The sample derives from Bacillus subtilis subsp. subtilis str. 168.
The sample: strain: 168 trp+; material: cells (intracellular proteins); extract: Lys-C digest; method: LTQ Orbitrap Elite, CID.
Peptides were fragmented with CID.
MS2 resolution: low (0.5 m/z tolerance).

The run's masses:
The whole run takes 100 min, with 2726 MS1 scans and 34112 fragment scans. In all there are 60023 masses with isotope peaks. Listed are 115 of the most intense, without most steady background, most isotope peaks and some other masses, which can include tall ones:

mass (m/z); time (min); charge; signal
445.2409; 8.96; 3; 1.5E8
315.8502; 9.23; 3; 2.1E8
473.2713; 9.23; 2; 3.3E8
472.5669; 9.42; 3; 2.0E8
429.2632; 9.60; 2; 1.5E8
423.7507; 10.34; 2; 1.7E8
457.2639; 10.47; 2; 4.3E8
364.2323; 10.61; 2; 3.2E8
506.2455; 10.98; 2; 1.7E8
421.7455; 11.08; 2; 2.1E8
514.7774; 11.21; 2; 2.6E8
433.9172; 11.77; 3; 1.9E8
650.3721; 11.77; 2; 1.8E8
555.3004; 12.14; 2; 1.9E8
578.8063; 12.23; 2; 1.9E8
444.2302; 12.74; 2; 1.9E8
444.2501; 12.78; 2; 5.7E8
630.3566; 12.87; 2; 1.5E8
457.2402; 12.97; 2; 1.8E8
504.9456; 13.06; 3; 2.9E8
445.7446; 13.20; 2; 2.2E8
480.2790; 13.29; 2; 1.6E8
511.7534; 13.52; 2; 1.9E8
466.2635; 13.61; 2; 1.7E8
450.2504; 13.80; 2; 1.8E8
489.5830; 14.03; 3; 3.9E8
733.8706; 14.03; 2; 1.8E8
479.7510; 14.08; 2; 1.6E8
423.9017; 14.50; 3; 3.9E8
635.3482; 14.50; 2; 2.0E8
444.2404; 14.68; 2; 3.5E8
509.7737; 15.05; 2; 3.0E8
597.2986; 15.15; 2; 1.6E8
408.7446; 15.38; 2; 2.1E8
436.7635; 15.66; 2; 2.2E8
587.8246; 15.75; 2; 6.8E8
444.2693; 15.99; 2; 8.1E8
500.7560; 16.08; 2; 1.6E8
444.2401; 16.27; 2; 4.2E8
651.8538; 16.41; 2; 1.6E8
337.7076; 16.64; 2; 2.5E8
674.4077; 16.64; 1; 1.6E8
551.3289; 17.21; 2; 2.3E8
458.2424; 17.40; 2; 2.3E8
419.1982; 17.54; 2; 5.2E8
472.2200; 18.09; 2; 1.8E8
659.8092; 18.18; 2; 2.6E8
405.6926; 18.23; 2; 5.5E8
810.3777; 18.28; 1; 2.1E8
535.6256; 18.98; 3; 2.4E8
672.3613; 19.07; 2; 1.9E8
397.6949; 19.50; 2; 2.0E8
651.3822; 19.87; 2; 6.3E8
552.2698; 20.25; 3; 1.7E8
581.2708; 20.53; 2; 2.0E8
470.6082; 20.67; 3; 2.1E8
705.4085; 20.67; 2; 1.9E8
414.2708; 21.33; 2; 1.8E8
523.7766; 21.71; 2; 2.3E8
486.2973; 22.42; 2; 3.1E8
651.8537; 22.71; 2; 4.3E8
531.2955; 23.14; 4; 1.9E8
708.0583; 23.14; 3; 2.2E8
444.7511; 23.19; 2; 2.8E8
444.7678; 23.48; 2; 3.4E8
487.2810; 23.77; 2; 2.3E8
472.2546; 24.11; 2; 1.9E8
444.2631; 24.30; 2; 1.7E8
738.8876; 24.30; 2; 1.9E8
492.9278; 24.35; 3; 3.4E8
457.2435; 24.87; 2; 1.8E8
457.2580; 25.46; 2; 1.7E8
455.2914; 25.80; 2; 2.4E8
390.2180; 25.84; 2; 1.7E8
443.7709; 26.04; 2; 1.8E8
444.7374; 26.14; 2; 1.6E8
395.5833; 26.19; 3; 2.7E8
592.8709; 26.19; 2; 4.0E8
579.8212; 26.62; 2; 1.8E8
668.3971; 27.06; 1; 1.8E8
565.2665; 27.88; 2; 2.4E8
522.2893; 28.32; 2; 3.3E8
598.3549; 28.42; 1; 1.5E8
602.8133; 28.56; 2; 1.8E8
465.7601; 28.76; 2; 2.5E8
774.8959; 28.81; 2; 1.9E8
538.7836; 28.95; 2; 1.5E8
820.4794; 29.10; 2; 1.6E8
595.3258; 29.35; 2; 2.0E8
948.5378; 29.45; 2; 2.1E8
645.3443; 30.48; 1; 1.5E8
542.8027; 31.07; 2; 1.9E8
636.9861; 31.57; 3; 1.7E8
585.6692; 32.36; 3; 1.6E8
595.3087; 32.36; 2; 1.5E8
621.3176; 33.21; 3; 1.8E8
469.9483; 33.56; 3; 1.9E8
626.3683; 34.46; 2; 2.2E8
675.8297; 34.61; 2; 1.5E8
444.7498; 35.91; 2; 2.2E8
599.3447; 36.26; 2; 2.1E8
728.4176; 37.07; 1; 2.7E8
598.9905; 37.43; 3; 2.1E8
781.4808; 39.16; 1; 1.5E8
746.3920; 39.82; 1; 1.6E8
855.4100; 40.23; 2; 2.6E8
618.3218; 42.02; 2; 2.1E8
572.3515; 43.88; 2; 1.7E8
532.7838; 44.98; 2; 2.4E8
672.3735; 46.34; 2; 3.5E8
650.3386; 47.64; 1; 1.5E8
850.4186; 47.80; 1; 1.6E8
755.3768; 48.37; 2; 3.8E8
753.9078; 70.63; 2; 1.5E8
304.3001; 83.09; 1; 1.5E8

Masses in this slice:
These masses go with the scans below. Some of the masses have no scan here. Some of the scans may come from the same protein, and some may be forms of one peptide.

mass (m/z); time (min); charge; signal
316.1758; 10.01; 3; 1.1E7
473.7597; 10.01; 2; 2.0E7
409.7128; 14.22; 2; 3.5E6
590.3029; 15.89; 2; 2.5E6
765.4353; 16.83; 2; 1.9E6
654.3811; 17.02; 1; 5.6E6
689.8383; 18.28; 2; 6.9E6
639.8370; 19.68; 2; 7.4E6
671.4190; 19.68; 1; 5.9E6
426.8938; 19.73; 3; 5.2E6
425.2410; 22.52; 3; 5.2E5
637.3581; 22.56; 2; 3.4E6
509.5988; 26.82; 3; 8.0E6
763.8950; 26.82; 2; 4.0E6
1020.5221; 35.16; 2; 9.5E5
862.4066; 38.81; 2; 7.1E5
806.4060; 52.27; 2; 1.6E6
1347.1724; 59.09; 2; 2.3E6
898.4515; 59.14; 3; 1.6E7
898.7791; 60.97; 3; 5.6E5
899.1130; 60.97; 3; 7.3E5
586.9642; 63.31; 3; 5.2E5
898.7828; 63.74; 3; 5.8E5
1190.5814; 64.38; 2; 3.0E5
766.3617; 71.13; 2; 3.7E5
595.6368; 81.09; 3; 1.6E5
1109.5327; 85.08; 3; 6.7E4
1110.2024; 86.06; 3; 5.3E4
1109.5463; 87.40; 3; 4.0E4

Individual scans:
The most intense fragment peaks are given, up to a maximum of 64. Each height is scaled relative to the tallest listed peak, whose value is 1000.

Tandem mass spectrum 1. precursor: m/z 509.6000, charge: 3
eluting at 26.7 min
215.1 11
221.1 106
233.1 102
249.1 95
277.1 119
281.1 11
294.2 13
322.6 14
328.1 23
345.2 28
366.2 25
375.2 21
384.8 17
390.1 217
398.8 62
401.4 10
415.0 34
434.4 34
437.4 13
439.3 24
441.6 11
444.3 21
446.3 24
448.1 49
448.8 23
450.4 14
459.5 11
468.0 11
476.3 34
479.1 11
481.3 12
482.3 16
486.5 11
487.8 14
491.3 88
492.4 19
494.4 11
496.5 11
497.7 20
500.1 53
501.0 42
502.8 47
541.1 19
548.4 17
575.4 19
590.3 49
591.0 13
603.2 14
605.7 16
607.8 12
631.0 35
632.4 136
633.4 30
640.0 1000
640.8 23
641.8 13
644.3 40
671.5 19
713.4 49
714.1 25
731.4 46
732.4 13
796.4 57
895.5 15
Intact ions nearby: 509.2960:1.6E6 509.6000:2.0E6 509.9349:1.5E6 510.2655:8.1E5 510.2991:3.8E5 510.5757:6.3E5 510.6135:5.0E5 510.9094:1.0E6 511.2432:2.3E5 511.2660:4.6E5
Hits:
- TFVRYEVGEGIEK - high
Protein: Elongation factor Ts (tsf, P80700)
Peaks accounted for: a2 221.1; b2 249.1; y7++ 366.2; b6-H2O++ or b6-NH3++ 390.1; b6++ 398.8; y4 446.3; y10++ 590.3; y6 632.4; y6 M+1 633.4; y11++ 640.0; y7 731.4; y7 M+1 732.4; b6 796.4

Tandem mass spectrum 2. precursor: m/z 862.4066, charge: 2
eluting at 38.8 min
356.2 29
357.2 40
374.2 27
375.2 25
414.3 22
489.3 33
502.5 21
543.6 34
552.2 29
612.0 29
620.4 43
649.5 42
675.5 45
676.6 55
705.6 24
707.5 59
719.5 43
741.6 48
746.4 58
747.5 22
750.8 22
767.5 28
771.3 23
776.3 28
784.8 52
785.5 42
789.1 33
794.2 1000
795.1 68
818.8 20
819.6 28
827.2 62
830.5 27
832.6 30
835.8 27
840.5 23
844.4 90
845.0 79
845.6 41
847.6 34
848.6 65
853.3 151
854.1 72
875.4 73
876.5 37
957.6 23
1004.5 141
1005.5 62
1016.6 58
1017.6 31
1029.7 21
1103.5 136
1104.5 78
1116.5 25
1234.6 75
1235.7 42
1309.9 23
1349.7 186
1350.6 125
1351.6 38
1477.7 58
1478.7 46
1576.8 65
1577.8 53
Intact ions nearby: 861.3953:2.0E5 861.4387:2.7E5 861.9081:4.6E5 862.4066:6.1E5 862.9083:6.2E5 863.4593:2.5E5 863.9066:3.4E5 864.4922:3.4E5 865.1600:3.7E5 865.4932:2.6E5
Hits:
- RQENFAEEVMNQ[Deamidated]VK with an M+1 precursor - fairly high
Protein: Elongation factor Ts (tsf, P80700)
Peaks accounted for: y3-H2O 357.2; b3 414.3; y4 489.3; y5 620.4; b5 675.5; y6 719.5; b6 746.4; b6 M+1 747.5; y7-H2O 830.5; y7 848.6; b7 875.4; b7 M+1 876.5; b8 1004.5; b8 M+1 1005.5; b9 1103.5; b9 M+1 1104.5; b10 1234.6; b10 M+1 1235.7; b12 1477.7; b12 M+1 1478.7; b13 1576.8; b13 M+1 1577.8

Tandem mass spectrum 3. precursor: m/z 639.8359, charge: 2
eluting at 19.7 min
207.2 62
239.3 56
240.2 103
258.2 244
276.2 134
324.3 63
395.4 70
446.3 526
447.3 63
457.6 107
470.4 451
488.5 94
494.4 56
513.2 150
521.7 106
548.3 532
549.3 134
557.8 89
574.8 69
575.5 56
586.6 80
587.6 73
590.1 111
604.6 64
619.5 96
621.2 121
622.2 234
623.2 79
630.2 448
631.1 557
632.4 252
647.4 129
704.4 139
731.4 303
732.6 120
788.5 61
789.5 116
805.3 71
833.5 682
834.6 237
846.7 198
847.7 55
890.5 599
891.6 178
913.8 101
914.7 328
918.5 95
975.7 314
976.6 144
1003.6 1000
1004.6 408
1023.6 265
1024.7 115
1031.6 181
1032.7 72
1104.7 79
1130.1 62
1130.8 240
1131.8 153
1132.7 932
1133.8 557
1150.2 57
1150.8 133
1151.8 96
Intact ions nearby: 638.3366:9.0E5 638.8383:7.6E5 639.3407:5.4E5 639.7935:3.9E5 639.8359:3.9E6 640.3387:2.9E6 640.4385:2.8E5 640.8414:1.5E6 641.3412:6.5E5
Against scan 1, this peptide measures about 248.12 Da lighter. The peaks in common include that scan's y4, y6 and y7. Moved by the same mass: scan 1's b6 to 548.3 (b4 here).
Hits:
- VRYEVGEGIEK - high
Protein: Elongation factor Ts (tsf, P80700)
Peaks accounted for: b2-NH3 239.3; y2-H2O 258.2; y2 276.2; b5++ 324.3; y4 446.3; y4 M+1 447.3; b4 548.3; b4 M+1 549.3; y5 575.5; prec-H2O++ 631.1; y6 632.4; b5 647.4; b6 704.4; y7 731.4; y7 M+1 732.6; b7 833.5; b7 M+1 834.6; b8 890.5; b8 M+1 891.6; b9 1003.6; b9 M+1 1004.6; y9 1023.6; y9 M+1 1024.7; a10 1104.7; b10 1132.7; b10 M+1 1133.8

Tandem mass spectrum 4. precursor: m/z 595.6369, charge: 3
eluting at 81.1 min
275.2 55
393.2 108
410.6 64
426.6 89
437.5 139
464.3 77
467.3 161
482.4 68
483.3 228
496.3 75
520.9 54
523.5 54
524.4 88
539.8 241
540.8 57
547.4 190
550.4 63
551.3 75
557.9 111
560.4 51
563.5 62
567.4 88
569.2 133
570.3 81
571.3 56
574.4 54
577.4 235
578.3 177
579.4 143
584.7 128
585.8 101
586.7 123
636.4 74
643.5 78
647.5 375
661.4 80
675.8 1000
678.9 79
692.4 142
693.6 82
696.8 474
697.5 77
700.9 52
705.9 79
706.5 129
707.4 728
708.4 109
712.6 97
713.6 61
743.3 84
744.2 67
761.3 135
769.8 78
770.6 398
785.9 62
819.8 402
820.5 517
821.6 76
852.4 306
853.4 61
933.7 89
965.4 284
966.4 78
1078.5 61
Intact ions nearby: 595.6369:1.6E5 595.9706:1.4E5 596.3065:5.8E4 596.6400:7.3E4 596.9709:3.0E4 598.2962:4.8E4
Hits:
- [Delta:H(2)C(2)]-FFEEIC[Carbamidomethyl]LLDQAFVK - medium
Protein: Elongation factor Ts (tsf, P80700), if the peptide is right
Peaks accounted for: y3 393.2; y4 464.3; y8++ 467.3; b7++ 483.3; b8++ 539.8; y9++ 547.4; a4 551.3; y5-H2O 574.4; b10++ 661.4; b5 692.4; b5 M+1 693.6; b11++ 696.8; y6 707.4; y6 M+1 708.4; b12++ 770.6; b13++ 819.8; y7 820.5; y7 M+1 821.6; b6 852.4; b6 M+1 853.4; b7 965.4; b7 M+1 966.4; b8 1078.5

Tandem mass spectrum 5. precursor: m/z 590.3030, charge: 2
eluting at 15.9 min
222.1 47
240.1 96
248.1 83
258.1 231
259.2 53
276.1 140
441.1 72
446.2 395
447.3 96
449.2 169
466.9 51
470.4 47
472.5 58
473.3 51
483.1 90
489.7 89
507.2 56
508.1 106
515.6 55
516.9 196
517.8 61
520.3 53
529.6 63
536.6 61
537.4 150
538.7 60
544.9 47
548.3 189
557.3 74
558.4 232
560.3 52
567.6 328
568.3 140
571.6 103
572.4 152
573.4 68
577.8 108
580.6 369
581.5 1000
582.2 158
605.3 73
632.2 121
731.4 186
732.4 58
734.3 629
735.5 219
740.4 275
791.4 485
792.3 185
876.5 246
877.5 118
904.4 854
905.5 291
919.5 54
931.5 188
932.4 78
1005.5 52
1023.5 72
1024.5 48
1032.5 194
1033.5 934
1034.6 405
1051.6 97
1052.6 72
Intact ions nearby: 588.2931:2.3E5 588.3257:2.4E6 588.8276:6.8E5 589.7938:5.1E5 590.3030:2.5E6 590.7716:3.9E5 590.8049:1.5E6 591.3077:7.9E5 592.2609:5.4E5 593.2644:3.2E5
Against scan 3, this peptide measures about 99.07 Da lighter. The peaks in common include scan 3's y2, y4, y6, y7 and y9. Moved by the same mass: that scan's b4 to 449.2 (b3 here), b5 to 548.3 (b4 here), b6 to 605.3 (b5 here), b7 to 734.3 (b6 here), b8 to 791.4 (b7 here).
Hits:
- RYEVGEGIEK - high
Protein: Elongation factor Ts (tsf, P80700)
Peaks accounted for: y2-H2O 258.1; y2 276.1; y4 446.2; y4 M+1 447.3; b3 449.2; a4 520.3; b4 548.3; y5-H2O 557.3; prec-H2O++ 581.5; b5 605.3; y6 632.2; y7 731.4; y7 M+1 732.4; b6 734.3; b6 M+1 735.5; b7 791.4; b7 M+1 792.3; a8 876.5; b8 904.4; b8 M+1 905.5; y9 1023.5; y9 M+1 1024.5; b9 1033.5; b9 M+1 1034.6

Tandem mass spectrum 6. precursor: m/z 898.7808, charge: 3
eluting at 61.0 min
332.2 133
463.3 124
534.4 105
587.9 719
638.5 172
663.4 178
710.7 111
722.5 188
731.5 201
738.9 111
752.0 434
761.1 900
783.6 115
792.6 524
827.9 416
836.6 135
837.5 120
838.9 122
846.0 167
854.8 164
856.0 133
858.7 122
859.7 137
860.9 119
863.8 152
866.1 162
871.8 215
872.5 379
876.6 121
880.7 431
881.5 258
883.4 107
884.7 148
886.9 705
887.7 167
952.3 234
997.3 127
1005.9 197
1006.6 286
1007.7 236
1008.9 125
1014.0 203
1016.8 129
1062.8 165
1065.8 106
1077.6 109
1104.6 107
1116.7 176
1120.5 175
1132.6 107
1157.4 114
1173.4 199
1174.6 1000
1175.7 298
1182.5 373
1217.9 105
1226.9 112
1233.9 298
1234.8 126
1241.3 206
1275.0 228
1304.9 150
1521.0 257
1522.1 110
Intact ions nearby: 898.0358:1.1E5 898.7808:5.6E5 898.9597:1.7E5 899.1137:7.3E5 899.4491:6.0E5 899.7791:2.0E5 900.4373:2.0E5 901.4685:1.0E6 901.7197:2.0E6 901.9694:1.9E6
Hits:
- ELLNTLADHLLAN[Deamidated]TPADVEEAMGQK - fairly high
Protein: Elongation factor Ts (tsf, P80700)
Peaks accounted for: y4 463.3; y5 534.4; y11++ 587.9; y12++ 638.5; y6 663.4; b13++ 710.7; y14-H2O++ 722.5; y14++ 731.5; b14-H2O++ 752.0; b14++ 761.1; y7 792.6; b18++ 952.3; y19-H2O++ 997.3; y9 1006.6; b19++ 1016.8; y20++ 1062.8; y10 1077.6; b21++ 1116.7; b22-H2O++ 1173.4; y11 1174.6; y11 M+1 1175.7; b22++ 1182.5; y23++ 1226.9; b11 1233.9; b11 M+1 1234.8; b24++ 1275.0; b12 1304.9; b14 1521.0; b14 M+1 1522.1

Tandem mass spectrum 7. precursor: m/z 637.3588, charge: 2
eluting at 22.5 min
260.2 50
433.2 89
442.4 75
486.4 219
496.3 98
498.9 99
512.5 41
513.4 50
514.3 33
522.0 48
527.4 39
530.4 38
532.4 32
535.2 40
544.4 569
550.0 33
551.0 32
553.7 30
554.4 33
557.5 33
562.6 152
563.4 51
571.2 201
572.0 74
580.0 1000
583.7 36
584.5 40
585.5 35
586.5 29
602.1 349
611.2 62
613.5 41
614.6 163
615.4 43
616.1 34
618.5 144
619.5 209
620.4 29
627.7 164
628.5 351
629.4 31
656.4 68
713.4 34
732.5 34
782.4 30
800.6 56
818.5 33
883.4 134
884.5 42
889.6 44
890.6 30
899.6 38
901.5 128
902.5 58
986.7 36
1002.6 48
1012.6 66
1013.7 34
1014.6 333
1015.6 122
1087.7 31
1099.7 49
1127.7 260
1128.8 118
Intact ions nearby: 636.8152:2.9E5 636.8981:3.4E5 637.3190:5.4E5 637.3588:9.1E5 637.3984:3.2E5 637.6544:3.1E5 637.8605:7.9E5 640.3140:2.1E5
Hits:
- DRIAAEGSTLIK - high
Protein: Elongation factor Ts (tsf, P80700)
Peaks accounted for: y2 260.2; b5 527.4; y5-NH3 544.4; y11-H2O++ 571.2; y11++ 580.0; y6 618.5; prec-H2O++ 628.5; b6 656.4; b7 713.4; b8-H2O 782.4; y8 818.5; b9-H2O 883.4; y9 889.6; y9 M+1 890.6; b9 901.5; b9 M+1 902.5; a10 986.7; y10 1002.6; b10 1014.6; b10 M+1 1015.6; a11 1099.7; b11 1127.7; b11 M+1 1128.8

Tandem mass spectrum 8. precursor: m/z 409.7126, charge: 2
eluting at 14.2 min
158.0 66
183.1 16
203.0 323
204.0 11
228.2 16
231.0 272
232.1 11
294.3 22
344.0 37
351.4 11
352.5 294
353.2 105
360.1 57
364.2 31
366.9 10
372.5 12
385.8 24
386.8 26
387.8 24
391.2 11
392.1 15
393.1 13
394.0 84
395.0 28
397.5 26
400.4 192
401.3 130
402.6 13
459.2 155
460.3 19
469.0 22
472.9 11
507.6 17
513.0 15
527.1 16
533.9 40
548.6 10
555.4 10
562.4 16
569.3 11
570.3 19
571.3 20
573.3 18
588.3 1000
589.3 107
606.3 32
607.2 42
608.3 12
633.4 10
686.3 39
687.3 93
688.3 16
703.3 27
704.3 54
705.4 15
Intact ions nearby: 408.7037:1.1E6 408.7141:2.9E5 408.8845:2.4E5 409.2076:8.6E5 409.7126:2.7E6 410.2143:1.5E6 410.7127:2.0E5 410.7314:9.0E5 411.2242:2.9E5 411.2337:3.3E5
Hits:
- MVEGRLN - high
Protein: Elongation factor Ts (tsf, P80700)
Peaks accounted for: a2 203.0; b2 231.0; b3 360.1; prec-H2O++ 400.4; y4 459.2; y4 M+1 460.3; y5 588.3; y5 M+1 589.3; b6 686.3; y6 687.3; y6 M+1 688.3

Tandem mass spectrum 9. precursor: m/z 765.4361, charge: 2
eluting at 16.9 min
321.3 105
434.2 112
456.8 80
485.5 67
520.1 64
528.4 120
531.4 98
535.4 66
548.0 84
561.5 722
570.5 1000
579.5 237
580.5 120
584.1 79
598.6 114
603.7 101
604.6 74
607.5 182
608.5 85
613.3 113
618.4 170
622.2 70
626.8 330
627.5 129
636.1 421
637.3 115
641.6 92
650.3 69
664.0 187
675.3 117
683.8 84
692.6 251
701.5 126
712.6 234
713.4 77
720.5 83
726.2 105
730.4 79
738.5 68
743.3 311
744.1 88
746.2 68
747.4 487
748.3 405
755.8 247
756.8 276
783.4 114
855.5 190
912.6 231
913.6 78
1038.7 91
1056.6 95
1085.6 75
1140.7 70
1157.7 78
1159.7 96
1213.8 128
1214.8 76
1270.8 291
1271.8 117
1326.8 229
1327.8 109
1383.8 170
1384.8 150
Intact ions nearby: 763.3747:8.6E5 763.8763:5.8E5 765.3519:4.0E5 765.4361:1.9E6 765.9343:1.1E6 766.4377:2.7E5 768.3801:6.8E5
Relative to scan 7, the neutral mass is about 256.15 Da heavier. Recurring here: scan 7's y6. Shifted by that mass: that scan's b5 to 783.4 (b7 here), b6 to 912.6 (b8 here), b9 to 1157.7 (b11 here), b10 to 1270.8 (b12 here), b11 to 1383.8 (b13 here).
Hits:
- KAD[Carbamidomethyl]RIAAEGSTLIK - low
- K[Carbamidomethyl]ADRIAAEGSTLIK - very low
Protein: Elongation factor Ts (tsf, P80700), if the peptide is right
Peaks accounted for under the best match: b8++ 456.8; b9++ 485.5; b4 528.4; y5 561.5; y6 618.4; b12++ 636.1; b5 641.6; b13++ or y13-H2O++ 692.6; y13++ 701.5; b6 712.6; b6 M+1 713.4; y7-NH3 730.4; y7 747.4; prec-H2O++ 756.8; b7 783.4; b8 912.6; b8 M+1 913.6; b10 1056.6; y11-H2O 1140.7; b11 1157.7; b12 1270.8; b12 M+1 1271.8; b13 1383.8

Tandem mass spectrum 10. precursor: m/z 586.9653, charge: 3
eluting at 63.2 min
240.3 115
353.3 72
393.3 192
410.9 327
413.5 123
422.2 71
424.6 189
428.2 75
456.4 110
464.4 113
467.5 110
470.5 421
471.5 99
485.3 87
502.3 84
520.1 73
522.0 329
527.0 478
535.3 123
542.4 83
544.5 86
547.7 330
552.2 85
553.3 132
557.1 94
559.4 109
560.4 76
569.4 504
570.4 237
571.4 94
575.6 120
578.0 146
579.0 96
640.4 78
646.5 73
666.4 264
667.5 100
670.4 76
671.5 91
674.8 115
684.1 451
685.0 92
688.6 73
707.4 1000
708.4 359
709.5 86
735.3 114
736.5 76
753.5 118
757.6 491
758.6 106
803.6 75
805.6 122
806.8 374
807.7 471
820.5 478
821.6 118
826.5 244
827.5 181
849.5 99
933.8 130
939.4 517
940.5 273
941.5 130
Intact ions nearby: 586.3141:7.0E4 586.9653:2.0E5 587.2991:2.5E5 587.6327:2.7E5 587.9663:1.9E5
Hits:
- FFEEIC[Carbamidomethyl]LLDQAFVK - high
Protein: Elongation factor Ts (tsf, P80700)
Peaks accounted for: y3 393.3; y7++ 410.9; y4 464.4; y8++ 467.5; b7++ 470.5; b8++ 527.0; b4-H2O 535.3; y9++ 547.7; b4 553.3; b5 666.4; b5 M+1 667.5; b11++ 684.1; y6 707.4; y6 M+1 708.4; b12++ 757.6; y7-NH3 803.6; y13++ or b13++ 806.8; y7 820.5; y7 M+1 821.6; b6 826.5; b7 939.4; b7 M+1 940.5

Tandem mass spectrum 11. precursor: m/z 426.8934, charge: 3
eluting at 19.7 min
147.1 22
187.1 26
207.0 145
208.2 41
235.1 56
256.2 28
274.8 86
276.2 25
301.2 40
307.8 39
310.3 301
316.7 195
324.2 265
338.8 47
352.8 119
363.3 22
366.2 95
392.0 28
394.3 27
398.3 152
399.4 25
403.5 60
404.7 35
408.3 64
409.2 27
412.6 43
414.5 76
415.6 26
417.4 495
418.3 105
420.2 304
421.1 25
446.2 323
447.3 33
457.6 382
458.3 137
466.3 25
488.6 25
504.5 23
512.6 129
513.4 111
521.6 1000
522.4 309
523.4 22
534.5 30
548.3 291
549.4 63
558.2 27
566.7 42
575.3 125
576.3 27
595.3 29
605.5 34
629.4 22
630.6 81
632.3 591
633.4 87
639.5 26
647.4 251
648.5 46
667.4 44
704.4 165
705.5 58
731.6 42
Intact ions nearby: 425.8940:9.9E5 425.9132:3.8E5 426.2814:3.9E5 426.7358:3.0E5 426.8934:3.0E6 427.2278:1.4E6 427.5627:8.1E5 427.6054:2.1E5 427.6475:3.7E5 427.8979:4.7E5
The same neutral mass as scan 3, at another charge and at about the same time. Recurring here: scan 3's b5, b5++, b6, y2, y4, y5, y6 and y7.
Hits:
- VRYEVGEGIEK - high
Protein: Elongation factor Ts (tsf, P80700)
Peaks accounted for: y1 147.1; b2 256.2; b4++ 274.8; y2 276.2; y6++ 316.7; b5++ 324.2; b6++ 352.8; y7++ 366.2; b7++ 417.4; y4 446.2; y4 M+1 447.3; y9++ 512.6; b4 548.3; b4 M+1 549.4; y5 575.3; y5 M+1 576.3; y6 632.3; y6 M+1 633.4; b5 647.4; b5 M+1 648.5; b6 704.4; b6 M+1 705.5; y7 731.6

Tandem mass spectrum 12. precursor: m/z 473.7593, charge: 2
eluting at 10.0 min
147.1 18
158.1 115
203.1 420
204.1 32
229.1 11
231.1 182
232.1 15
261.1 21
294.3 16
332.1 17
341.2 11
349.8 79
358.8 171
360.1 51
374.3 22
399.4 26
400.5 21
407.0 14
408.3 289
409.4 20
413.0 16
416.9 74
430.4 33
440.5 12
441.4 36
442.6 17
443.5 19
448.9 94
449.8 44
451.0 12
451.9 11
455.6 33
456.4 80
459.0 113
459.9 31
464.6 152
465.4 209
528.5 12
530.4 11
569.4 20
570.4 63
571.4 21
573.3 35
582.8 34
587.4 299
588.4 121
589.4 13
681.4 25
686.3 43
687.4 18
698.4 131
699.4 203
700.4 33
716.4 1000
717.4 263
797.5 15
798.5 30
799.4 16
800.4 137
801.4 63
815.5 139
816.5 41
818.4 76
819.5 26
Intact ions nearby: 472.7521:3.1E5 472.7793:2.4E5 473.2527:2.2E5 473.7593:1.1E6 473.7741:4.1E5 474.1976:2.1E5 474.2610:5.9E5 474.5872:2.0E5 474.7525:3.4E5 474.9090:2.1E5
Compared with scan 8, this peptide measures about 128.09 Da heavier. Shared peaks include scan 8's b2, b3 and b6. Shifted by that mass: scan 8's y4 to 587.4 (y5 here), y5 to 716.4 (y6 here), y6 to 815.5 (y7 here).
Hits:
- MVEGRLNK - high
Protein: Elongation factor Ts (tsf, P80700)
Peaks accounted for: y1 147.1; a2 203.1; b2 231.1; y2 261.1; y6++ 358.8; b3 360.1; y3 374.3; y7++ 408.3; prec-H2O++ 464.6; y5-NH3 570.4; y5-NH3 M+1 571.4; b5 573.3; y5 587.4; y5 M+1 588.4; b6 686.3; b6 M+1 687.4; y6-H2O 698.4; y6-NH3 699.4; y6-NH3 M+1 700.4; y6 716.4; y6 M+1 717.4; y7-NH3 798.5; y7-NH3 M+1 799.4; b7 800.4; b7 M+1 801.4; y7 815.5; y7 M+1 816.5

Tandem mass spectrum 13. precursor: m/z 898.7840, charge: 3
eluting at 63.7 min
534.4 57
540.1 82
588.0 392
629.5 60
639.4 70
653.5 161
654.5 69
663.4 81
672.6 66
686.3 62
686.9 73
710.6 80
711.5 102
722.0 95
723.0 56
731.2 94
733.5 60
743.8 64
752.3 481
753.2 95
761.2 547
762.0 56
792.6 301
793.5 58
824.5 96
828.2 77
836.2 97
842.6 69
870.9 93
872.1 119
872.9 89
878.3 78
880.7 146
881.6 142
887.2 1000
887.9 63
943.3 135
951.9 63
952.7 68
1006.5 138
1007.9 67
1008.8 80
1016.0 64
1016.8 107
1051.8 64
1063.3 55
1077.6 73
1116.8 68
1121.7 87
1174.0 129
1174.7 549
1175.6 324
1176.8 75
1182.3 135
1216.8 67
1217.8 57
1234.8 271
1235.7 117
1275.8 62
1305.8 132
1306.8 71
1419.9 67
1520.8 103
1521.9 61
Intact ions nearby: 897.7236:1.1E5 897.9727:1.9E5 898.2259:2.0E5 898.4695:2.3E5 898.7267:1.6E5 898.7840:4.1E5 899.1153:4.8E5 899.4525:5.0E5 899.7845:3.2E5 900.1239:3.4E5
Same precursor as scan 6, but 3 min later. A modification may sit on another residue here, which would move the fragments between the two sites. Shared peaks include that scan's y5, y6, y7, y9, y10, y11, y11++ and y14++.
Hits:
- ELLN[Deamidated]TLADHLLANTPADVEEAMGQK - fairly high
Protein: Elongation factor Ts (tsf, P80700)
Peaks accounted for: y5 534.4; y11++ 588.0; y12-H2O++ 629.5; b12++ 653.5; y6 663.4; b13++ 710.6; y14-H2O++ 722.0; y14++ 731.2; b14-H2O++ 752.3; b14++ 761.2; y7 792.6; y7 M+1 793.5; b16-H2O++ 836.2; b18-H2O++ 943.3; y9 1006.5; b19++ 1016.8; y10 1077.6; b21++ 1116.8; b10 1121.7; y11 1174.7; y11 M+1 1175.6; b22++ 1182.3; b11-H2O 1216.8; b11-H2O M+1 1217.8; b11 1234.8; b11 M+1 1235.7; y12 1275.8; b12 1305.8; b12 M+1 1306.8; b13 1419.9; b14 1520.8; b14 M+1 1521.9

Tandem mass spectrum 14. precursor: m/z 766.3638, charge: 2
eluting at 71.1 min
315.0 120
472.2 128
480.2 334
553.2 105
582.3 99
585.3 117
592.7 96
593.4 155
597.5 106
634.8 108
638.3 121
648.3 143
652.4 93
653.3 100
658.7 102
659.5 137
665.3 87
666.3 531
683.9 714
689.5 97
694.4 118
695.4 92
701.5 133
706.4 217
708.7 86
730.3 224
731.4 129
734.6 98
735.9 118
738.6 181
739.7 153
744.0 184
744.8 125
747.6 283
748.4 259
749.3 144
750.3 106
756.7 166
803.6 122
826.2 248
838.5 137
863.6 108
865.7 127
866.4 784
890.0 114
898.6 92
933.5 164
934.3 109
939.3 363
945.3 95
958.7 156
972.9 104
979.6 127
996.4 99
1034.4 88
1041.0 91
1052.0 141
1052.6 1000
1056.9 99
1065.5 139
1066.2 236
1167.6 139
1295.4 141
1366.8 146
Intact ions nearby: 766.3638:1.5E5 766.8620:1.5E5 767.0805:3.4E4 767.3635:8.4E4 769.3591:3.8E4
Relative to scan 10, the neutral mass is about 227.16 Da lighter. Shared peaks include scan 10's b4, b5, b6 and b7. Shifted by that mass: scan 10's y6 to 480.2 (y4 here), y7 to 593.4 (y5 here).
Hits:
- FFEEIC[Carbamidomethyl]LLDQAF - high
Protein: Elongation factor Ts (tsf, P80700)
Peaks accounted for: y4 480.2; b4 553.2; y5 593.4; a5 638.3; b5-H2O 648.3; b5 666.3; y6 706.4; b6 826.2; y7 866.4; b7 939.3; y8 979.6; b8-H2O 1034.4; b8 1052.6; b9 1167.6; b10 1295.4; b11 1366.8

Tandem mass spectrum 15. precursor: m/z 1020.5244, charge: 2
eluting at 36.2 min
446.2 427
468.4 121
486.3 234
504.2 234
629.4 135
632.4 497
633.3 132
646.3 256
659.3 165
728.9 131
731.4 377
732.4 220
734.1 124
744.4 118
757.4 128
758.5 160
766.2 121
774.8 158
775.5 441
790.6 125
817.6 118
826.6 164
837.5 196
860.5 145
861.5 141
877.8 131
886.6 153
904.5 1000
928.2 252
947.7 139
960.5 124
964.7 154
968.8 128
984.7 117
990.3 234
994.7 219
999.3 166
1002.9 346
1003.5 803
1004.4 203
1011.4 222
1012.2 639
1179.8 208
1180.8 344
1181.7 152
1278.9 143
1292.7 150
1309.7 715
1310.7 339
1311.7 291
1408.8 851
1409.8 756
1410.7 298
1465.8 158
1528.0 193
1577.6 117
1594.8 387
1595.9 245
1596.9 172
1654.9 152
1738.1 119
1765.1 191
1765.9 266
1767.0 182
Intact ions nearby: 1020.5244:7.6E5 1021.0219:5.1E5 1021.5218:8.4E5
Relative to scan 1, the neutral mass is about 513.26 Da heavier. The peaks in common include scan 1's y4, y6 and y7. Moved by the same mass: scan 1's b6 to 1309.7 (b11 here).
Hits:
- NATVQTFVRYEVGEGIEK - high
Protein: Elongation factor Ts (tsf, P80700)
Peaks accounted for: y4 446.2; a5 486.3; y6 632.4; y6 M+1 633.3; y7 731.4; y7 M+1 732.4; b7-H2O 744.4; b15++ 826.6; y8 860.5; y15++ 877.8; y16++ 928.2; b17++ 947.7; prec-H2O++ 1011.4; y10 1179.8; b10 1180.8; b10 M+1 1181.7; y11 1278.9; b11-NH3 1292.7; b11 1309.7; b11 M+1 1310.7; b12 1408.8; b12 M+1 1409.8; b13 1465.8; b14 1594.8; b14 M+1 1595.9; y14 1654.9; b16 1765.1

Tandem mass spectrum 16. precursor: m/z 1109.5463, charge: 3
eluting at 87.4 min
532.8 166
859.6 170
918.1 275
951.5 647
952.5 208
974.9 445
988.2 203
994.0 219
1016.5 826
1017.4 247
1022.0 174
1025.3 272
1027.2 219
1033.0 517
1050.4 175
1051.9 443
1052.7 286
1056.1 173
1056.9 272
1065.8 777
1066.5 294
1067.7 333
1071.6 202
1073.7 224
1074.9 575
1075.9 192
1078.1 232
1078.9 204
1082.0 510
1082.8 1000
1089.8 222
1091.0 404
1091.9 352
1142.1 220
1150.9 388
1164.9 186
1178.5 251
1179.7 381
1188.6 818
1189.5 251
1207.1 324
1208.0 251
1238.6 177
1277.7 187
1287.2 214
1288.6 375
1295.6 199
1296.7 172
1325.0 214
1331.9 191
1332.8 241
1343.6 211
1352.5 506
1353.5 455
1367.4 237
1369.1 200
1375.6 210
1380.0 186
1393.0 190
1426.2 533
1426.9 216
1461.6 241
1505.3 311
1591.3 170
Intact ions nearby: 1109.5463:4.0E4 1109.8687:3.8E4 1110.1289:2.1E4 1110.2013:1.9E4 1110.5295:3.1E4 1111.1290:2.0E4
Hits:
- DDSSAFGAYLHMGGRIGVLTVLN[Deamidated]GTTDEETAK - fairly high
Protein: Elongation factor Ts (tsf, P80700)
Peaks accounted for: b17-H2O++ or y24+++ 859.6; b18++ 918.1; y9 951.5; y9 M+1 952.5; b19++ or y28+++ 974.9; y19++ 988.2; y20++ 1016.5; b20++ 1025.3; y30+++ 1033.0; y31+++ 1071.6; b21++ 1074.9; y21++ 1082.0; y22++ 1150.9; y11 1179.7; b23++ 1188.6; y23++ 1207.1; b12-H2O 1277.7; y24++ 1288.6; b12 1295.6; b12 M+1 1296.7; b13 1352.5; b13 M+1 1353.5; b27++ 1375.6; y27++ 1426.2

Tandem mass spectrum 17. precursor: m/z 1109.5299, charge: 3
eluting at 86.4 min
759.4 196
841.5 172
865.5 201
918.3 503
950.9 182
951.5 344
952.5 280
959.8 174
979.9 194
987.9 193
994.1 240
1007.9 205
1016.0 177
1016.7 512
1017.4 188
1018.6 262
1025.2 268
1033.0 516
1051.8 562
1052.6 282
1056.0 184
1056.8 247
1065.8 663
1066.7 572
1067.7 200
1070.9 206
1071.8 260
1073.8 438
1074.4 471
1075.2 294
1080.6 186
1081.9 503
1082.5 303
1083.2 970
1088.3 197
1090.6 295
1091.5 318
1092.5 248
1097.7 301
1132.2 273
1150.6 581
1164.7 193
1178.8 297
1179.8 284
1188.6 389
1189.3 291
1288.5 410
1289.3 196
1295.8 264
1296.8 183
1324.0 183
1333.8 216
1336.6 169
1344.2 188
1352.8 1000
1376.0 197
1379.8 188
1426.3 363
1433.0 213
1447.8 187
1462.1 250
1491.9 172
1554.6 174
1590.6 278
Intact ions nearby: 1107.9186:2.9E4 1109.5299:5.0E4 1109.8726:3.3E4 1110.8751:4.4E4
Same precursor as scan 16. Shared peaks include that scan's b18++, b20++, b23++, b27++, y9, y20++, y22++ and y27++.
Hits:
- DDSSAFGAYLHMGGRIGVLTVLN[Deamidated]GTTDEETAK - fairly high
Protein: Elongation factor Ts (tsf, P80700)
Peaks accounted for: b18++ 918.3; y9 951.5; y18++ 959.8; y20++ 1016.7; b20++ 1025.2; y21++ 1082.5; y22++ 1150.6; b11 1164.7; b23++ 1188.6; b12 1295.8; b12 M+1 1296.8; b13 or y26++ 1352.8; b27++ 1376.0; y13 1379.8; y27++ 1426.3; y28++ 1462.1

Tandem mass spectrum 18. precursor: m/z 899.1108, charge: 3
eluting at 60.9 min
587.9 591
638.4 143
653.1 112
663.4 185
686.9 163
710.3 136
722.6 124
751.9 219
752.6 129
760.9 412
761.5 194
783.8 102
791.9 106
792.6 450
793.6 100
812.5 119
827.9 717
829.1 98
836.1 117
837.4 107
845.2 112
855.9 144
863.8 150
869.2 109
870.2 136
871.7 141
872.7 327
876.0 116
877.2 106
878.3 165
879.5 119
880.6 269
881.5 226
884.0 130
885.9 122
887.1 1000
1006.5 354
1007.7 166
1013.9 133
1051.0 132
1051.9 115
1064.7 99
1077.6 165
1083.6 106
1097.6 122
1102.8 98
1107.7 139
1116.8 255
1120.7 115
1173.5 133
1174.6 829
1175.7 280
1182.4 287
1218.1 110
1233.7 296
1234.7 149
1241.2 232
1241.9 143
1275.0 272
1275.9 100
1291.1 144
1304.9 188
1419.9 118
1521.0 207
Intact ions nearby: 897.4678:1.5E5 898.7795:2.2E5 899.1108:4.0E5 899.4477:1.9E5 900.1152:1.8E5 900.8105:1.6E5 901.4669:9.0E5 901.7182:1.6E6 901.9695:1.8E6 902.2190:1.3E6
Hits:
- ELLNTLADHLLAN[Deamidated]TPADVEEAMGQK with an M+1 precursor - fairly high
Protein: Elongation factor Ts (tsf, P80700)
Peaks accounted for: y11++ 587.9; y12++ 638.4; b12++ 653.1; y6 663.4; b14++ 760.9; y7 792.6; y7 M+1 793.6; b16++ 845.2; y9 1006.5; y10 1077.6; b21++ 1116.8; b10 1120.7; y11 1174.6; y11 M+1 1175.7; b22++ 1182.4; b11 1233.7; b11 M+1 1234.7; b12 1304.9; b13 1419.9; b14 1521.0

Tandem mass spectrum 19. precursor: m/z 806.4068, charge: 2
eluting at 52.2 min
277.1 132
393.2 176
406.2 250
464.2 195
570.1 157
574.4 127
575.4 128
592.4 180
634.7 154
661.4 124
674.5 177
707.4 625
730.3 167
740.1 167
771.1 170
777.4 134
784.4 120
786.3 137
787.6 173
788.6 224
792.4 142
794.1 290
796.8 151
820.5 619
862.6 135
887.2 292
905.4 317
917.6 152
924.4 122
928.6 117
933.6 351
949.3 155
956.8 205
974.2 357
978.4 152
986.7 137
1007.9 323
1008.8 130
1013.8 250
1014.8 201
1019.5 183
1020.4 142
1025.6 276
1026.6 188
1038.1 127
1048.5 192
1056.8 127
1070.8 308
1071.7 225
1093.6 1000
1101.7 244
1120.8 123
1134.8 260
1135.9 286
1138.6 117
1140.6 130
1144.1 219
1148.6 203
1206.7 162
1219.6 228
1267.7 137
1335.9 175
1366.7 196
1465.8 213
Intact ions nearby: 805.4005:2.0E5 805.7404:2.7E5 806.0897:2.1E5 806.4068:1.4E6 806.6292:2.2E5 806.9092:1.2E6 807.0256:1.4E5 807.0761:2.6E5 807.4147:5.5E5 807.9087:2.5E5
Against scan 10, the neutral mass is about 147.08 Da lighter. Shared peaks include that scan's y3, y4, y6 and y7. Shifted by that mass: scan 10's b4 to 406.2 (b3 here), b7 to 792.4 (b6 here).
Hits:
- FEEIC[Carbamidomethyl]LLDQAFVK - high
Protein: Elongation factor Ts (tsf, P80700)
Peaks accounted for: b2 277.1; y3 393.2; b3 406.2; y4 464.2; y5-H2O 574.4; y5-NH3 575.4; y5 592.4; b5-H2O 661.4; y6 707.4; b6 792.4; y7 820.5; b7 905.4; y8 933.6; y9 1093.6; b9 1148.6; y10 1206.7; b10 1219.6; y11 1335.9; b11 1366.7; b12 1465.8

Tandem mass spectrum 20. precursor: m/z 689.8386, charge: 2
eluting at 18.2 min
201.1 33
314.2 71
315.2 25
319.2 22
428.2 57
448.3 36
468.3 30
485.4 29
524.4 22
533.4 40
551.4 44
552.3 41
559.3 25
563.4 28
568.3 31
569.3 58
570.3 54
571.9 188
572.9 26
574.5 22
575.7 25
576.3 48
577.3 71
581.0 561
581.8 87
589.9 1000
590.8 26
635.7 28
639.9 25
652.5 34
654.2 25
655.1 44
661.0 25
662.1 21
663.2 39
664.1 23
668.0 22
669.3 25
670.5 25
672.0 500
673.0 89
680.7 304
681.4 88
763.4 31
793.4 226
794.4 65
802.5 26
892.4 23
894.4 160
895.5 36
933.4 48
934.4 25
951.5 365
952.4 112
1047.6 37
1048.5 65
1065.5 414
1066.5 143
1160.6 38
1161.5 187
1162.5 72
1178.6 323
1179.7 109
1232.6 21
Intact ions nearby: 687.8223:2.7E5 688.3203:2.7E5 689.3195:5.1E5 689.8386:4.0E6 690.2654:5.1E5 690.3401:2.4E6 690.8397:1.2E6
Hits:
- TVLNGTTDEETAK - high
Protein: Elongation factor Ts (tsf, P80700)
Peaks accounted for: b3 314.2; y3 319.2; b4 428.2; y4 448.3; b5-NH3 468.3; b5 485.4; y10++ 533.4; y5-H2O 559.3; b6-H2O 568.3; b6-NH3 569.3; y5 577.3; y11-H2O++ 581.0; y11++ 589.9; b7-H2O 669.3; prec-H2O++ 680.7; y7 793.4; y7 M+1 794.4; b8 802.5; y8 894.4; y8 M+1 895.5; y9-H2O 933.4; y9 951.5; y9 M+1 952.4; y10-H2O 1047.6; y10-NH3 1048.5; y10 1065.5; y10 M+1 1066.5; y11-H2O 1160.6; b11 1161.5; b11 M+1 1162.5; y11 1178.6; y11 M+1 1179.7; b12 1232.6

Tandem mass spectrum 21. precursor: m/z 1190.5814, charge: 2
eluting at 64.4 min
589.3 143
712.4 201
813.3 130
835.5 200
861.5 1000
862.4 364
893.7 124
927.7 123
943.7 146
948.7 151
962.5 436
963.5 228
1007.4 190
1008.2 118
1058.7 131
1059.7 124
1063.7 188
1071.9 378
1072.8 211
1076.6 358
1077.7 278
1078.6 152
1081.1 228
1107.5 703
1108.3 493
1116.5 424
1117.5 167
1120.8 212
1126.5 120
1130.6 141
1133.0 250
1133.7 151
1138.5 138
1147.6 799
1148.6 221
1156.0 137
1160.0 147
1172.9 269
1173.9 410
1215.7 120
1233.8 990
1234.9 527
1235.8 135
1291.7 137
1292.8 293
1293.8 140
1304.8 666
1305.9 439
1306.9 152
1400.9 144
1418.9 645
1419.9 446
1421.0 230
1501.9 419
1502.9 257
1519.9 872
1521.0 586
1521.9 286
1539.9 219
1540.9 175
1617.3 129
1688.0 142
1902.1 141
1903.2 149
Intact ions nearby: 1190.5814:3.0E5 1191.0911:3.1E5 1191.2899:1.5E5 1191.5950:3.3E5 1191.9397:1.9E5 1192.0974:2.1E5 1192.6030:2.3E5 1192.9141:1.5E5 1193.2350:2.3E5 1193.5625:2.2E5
Hits:
- ELLNTLADHLLANTPADVEEAM - high
Protein: Elongation factor Ts (tsf, P80700)
Peaks accounted for: y8 861.5; y8 M+1 862.4; y9 962.5; y9 M+1 963.5; y10 1076.6; y10 M+1 1077.7; b10 1120.8; y11-NH3 1130.6; y11 1147.6; y11 M+1 1148.6; b11-H2O 1215.7; b11 1233.8; b11 M+1 1234.9; b12 1304.8; b12 M+1 1305.9; b13-H2O 1400.9; b13 1418.9; b13 M+1 1419.9; b14-H2O 1501.9; b14-H2O M+1 1502.9; b14 1519.9; b14 M+1 1521.0; b16 1688.0; b18 1902.1; b18 M+1 1903.2

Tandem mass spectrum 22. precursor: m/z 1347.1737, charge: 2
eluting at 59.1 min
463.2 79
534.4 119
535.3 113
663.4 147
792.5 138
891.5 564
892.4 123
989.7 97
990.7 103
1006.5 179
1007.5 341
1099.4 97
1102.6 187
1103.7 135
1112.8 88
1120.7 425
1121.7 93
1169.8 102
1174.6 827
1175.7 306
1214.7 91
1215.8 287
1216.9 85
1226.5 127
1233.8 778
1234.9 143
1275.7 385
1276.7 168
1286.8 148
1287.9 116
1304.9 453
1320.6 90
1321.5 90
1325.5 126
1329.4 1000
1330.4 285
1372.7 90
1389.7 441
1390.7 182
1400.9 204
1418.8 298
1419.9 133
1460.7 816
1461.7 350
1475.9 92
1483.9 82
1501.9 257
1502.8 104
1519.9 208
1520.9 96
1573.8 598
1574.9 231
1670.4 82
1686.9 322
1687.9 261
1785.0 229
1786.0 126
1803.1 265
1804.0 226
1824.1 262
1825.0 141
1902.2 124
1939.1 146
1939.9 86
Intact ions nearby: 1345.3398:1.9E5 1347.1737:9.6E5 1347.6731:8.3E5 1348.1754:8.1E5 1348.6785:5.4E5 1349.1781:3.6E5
Relative to scan 6, this peptide measures about 0.99 Da lighter. Recurring here: scan 6's b11, b12, y4, y5, y6, y7, y9 and y11.
Hits:
- ELLNTLADHLLANTPADVEEAMGQK - high
Protein: Elongation factor Ts (tsf, P80700)
Peaks accounted for: y4 463.2; y5 534.4; y6 663.4; y7 792.5; y8 891.5; y8 M+1 892.4; b9-NH3 990.7; y9 1006.5; b9 1007.5; b10-H2O 1102.6; y21++ 1112.8; b10 1120.7; b10 M+1 1121.7; y22++ 1169.8; y11 1174.6; y11 M+1 1175.7; b11-H2O 1215.8; b11-H2O M+1 1216.9; b11 1233.8; b11 M+1 1234.9; y12 1275.7; y12 M+1 1276.7; b12-H2O 1286.8; b12-H2O M+1 1287.9; b12 1304.9; y13-NH3 1372.7; y13 1389.7; y13 M+1 1390.7; b13-H2O 1400.9; b13 1418.8; b13 M+1 1419.9; y14 1460.7; y14 M+1 1461.7; b14-H2O 1501.9; b14 1519.9; b14 M+1 1520.9; y15 1573.8; y15 M+1 1574.9; y16 1686.9; b17-H2O 1785.0; y17 1824.1; y17 M+1 1825.0; b18 1902.2; y18 1939.1; y18 M+1 1939.9

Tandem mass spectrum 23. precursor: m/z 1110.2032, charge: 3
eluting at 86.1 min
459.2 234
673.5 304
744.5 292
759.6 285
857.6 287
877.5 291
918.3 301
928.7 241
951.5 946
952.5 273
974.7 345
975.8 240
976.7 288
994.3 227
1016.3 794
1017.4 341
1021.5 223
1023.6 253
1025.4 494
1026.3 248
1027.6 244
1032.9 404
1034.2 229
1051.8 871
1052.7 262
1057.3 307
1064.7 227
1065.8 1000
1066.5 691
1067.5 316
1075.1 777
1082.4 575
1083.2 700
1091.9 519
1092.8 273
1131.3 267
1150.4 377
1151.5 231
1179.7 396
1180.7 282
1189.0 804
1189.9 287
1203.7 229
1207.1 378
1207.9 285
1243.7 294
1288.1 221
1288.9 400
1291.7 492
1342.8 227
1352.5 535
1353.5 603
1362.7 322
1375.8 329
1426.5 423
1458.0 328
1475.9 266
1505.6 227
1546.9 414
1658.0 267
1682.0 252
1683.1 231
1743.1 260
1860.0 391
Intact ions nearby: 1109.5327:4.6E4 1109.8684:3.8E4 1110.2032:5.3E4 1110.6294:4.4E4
Hits:
- DDSSAFGAYLHMGGRIGVLTVLN[Deamidated]GTTDEETAK with an M+2 precursor - fairly high
Protein: Elongation factor Ts (tsf, P80700)
Peaks accounted for: y8-NH3 or y25-H2O+++ 877.5; b18++ 918.3; y9 951.5; y9 M+1 952.5; b19++ 974.7; b20-H2O++ or y20++ 1016.3; b20++ 1025.4; b10 1027.6; y21++ 1082.4; b22++ 1131.3; y22++ 1150.4; y11 1179.7; y11 M+1 1180.7; b23++ 1189.0; y23++ 1207.1; y24++ 1288.9; b13 1352.5; b27++ 1375.8; y27++ 1426.5; y14-NH3 1475.9; y29++ 1505.6

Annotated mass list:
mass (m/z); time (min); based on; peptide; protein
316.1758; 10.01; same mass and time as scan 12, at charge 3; MVEGRLNK; tsf
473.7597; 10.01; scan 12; MVEGRLNK; tsf
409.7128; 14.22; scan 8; MVEGRLN; tsf
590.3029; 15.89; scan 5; RYEVGEGIEK; tsf
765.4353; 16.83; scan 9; KAD[Carbamidomethyl]RIAAEGSTLIK (uncertain); tsf, if the peptide is right
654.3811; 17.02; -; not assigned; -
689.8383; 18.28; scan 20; TVLNGTTDEETAK; tsf
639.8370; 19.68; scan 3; VRYEVGEGIEK; tsf
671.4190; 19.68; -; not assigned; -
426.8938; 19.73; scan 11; VRYEVGEGIEK; tsf
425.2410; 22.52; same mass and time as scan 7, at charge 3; DRIAAEGSTLIK; tsf
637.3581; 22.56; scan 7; DRIAAEGSTLIK; tsf
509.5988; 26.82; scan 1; TFVRYEVGEGIEK; tsf
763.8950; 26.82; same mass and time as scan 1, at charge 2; TFVRYEVGEGIEK; tsf
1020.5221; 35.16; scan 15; NATVQTFVRYEVGEGIEK; tsf
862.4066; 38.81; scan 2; RQENFAEEVMNQ[Deamidated]VK with an M+1 precursor; tsf
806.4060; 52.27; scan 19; FEEIC[Carbamidomethyl]LLDQAFVK; tsf
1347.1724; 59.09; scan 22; ELLNTLADHLLANTPADVEEAMGQK; tsf
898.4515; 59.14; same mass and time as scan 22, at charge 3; ELLNTLADHLLANTPADVEEAMGQK; tsf
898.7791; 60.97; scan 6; ELLNTLADHLLAN[Deamidated]TPADVEEAMGQK; tsf
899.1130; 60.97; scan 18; ELLNTLADHLLAN[Deamidated]TPADVEEAMGQK with an M+1 precursor; tsf
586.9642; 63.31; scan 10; FFEEIC[Carbamidomethyl]LLDQAFVK; tsf
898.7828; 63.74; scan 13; ELLN[Deamidated]TLADHLLANTPADVEEAMGQK; tsf
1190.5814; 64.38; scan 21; ELLNTLADHLLANTPADVEEAM; tsf
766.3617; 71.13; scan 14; FFEEIC[Carbamidomethyl]LLDQAF; tsf
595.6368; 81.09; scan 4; [Delta:H(2)C(2)]-FFEEIC[Carbamidomethyl]LLDQAFVK (uncertain); tsf, if the peptide is right
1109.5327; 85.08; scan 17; DDSSAFGAYLHMGGRIGVLTVLN[Deamidated]GTTDEETAK; tsf
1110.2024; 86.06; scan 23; DDSSAFGAYLHMGGRIGVLTVLN[Deamidated]GTTDEETAK with an M+2 precursor; tsf
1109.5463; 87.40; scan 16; DDSSAFGAYLHMGGRIGVLTVLN[Deamidated]GTTDEETAK; tsf

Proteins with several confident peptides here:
- Scans 1, 2, 3, 5, 6, 7, 8, 10, 11, 12, 13, 14, 15, 16, 17, 18, 19, 20, 21, 22 and 23: 15 peptides of Elongation factor Ts (tsf, P80700). These scans cover residues 53-64, 90-114, 147-178, 226-247 and 261-292 of its 293 residues. Scans 4 and 9 may belong here too.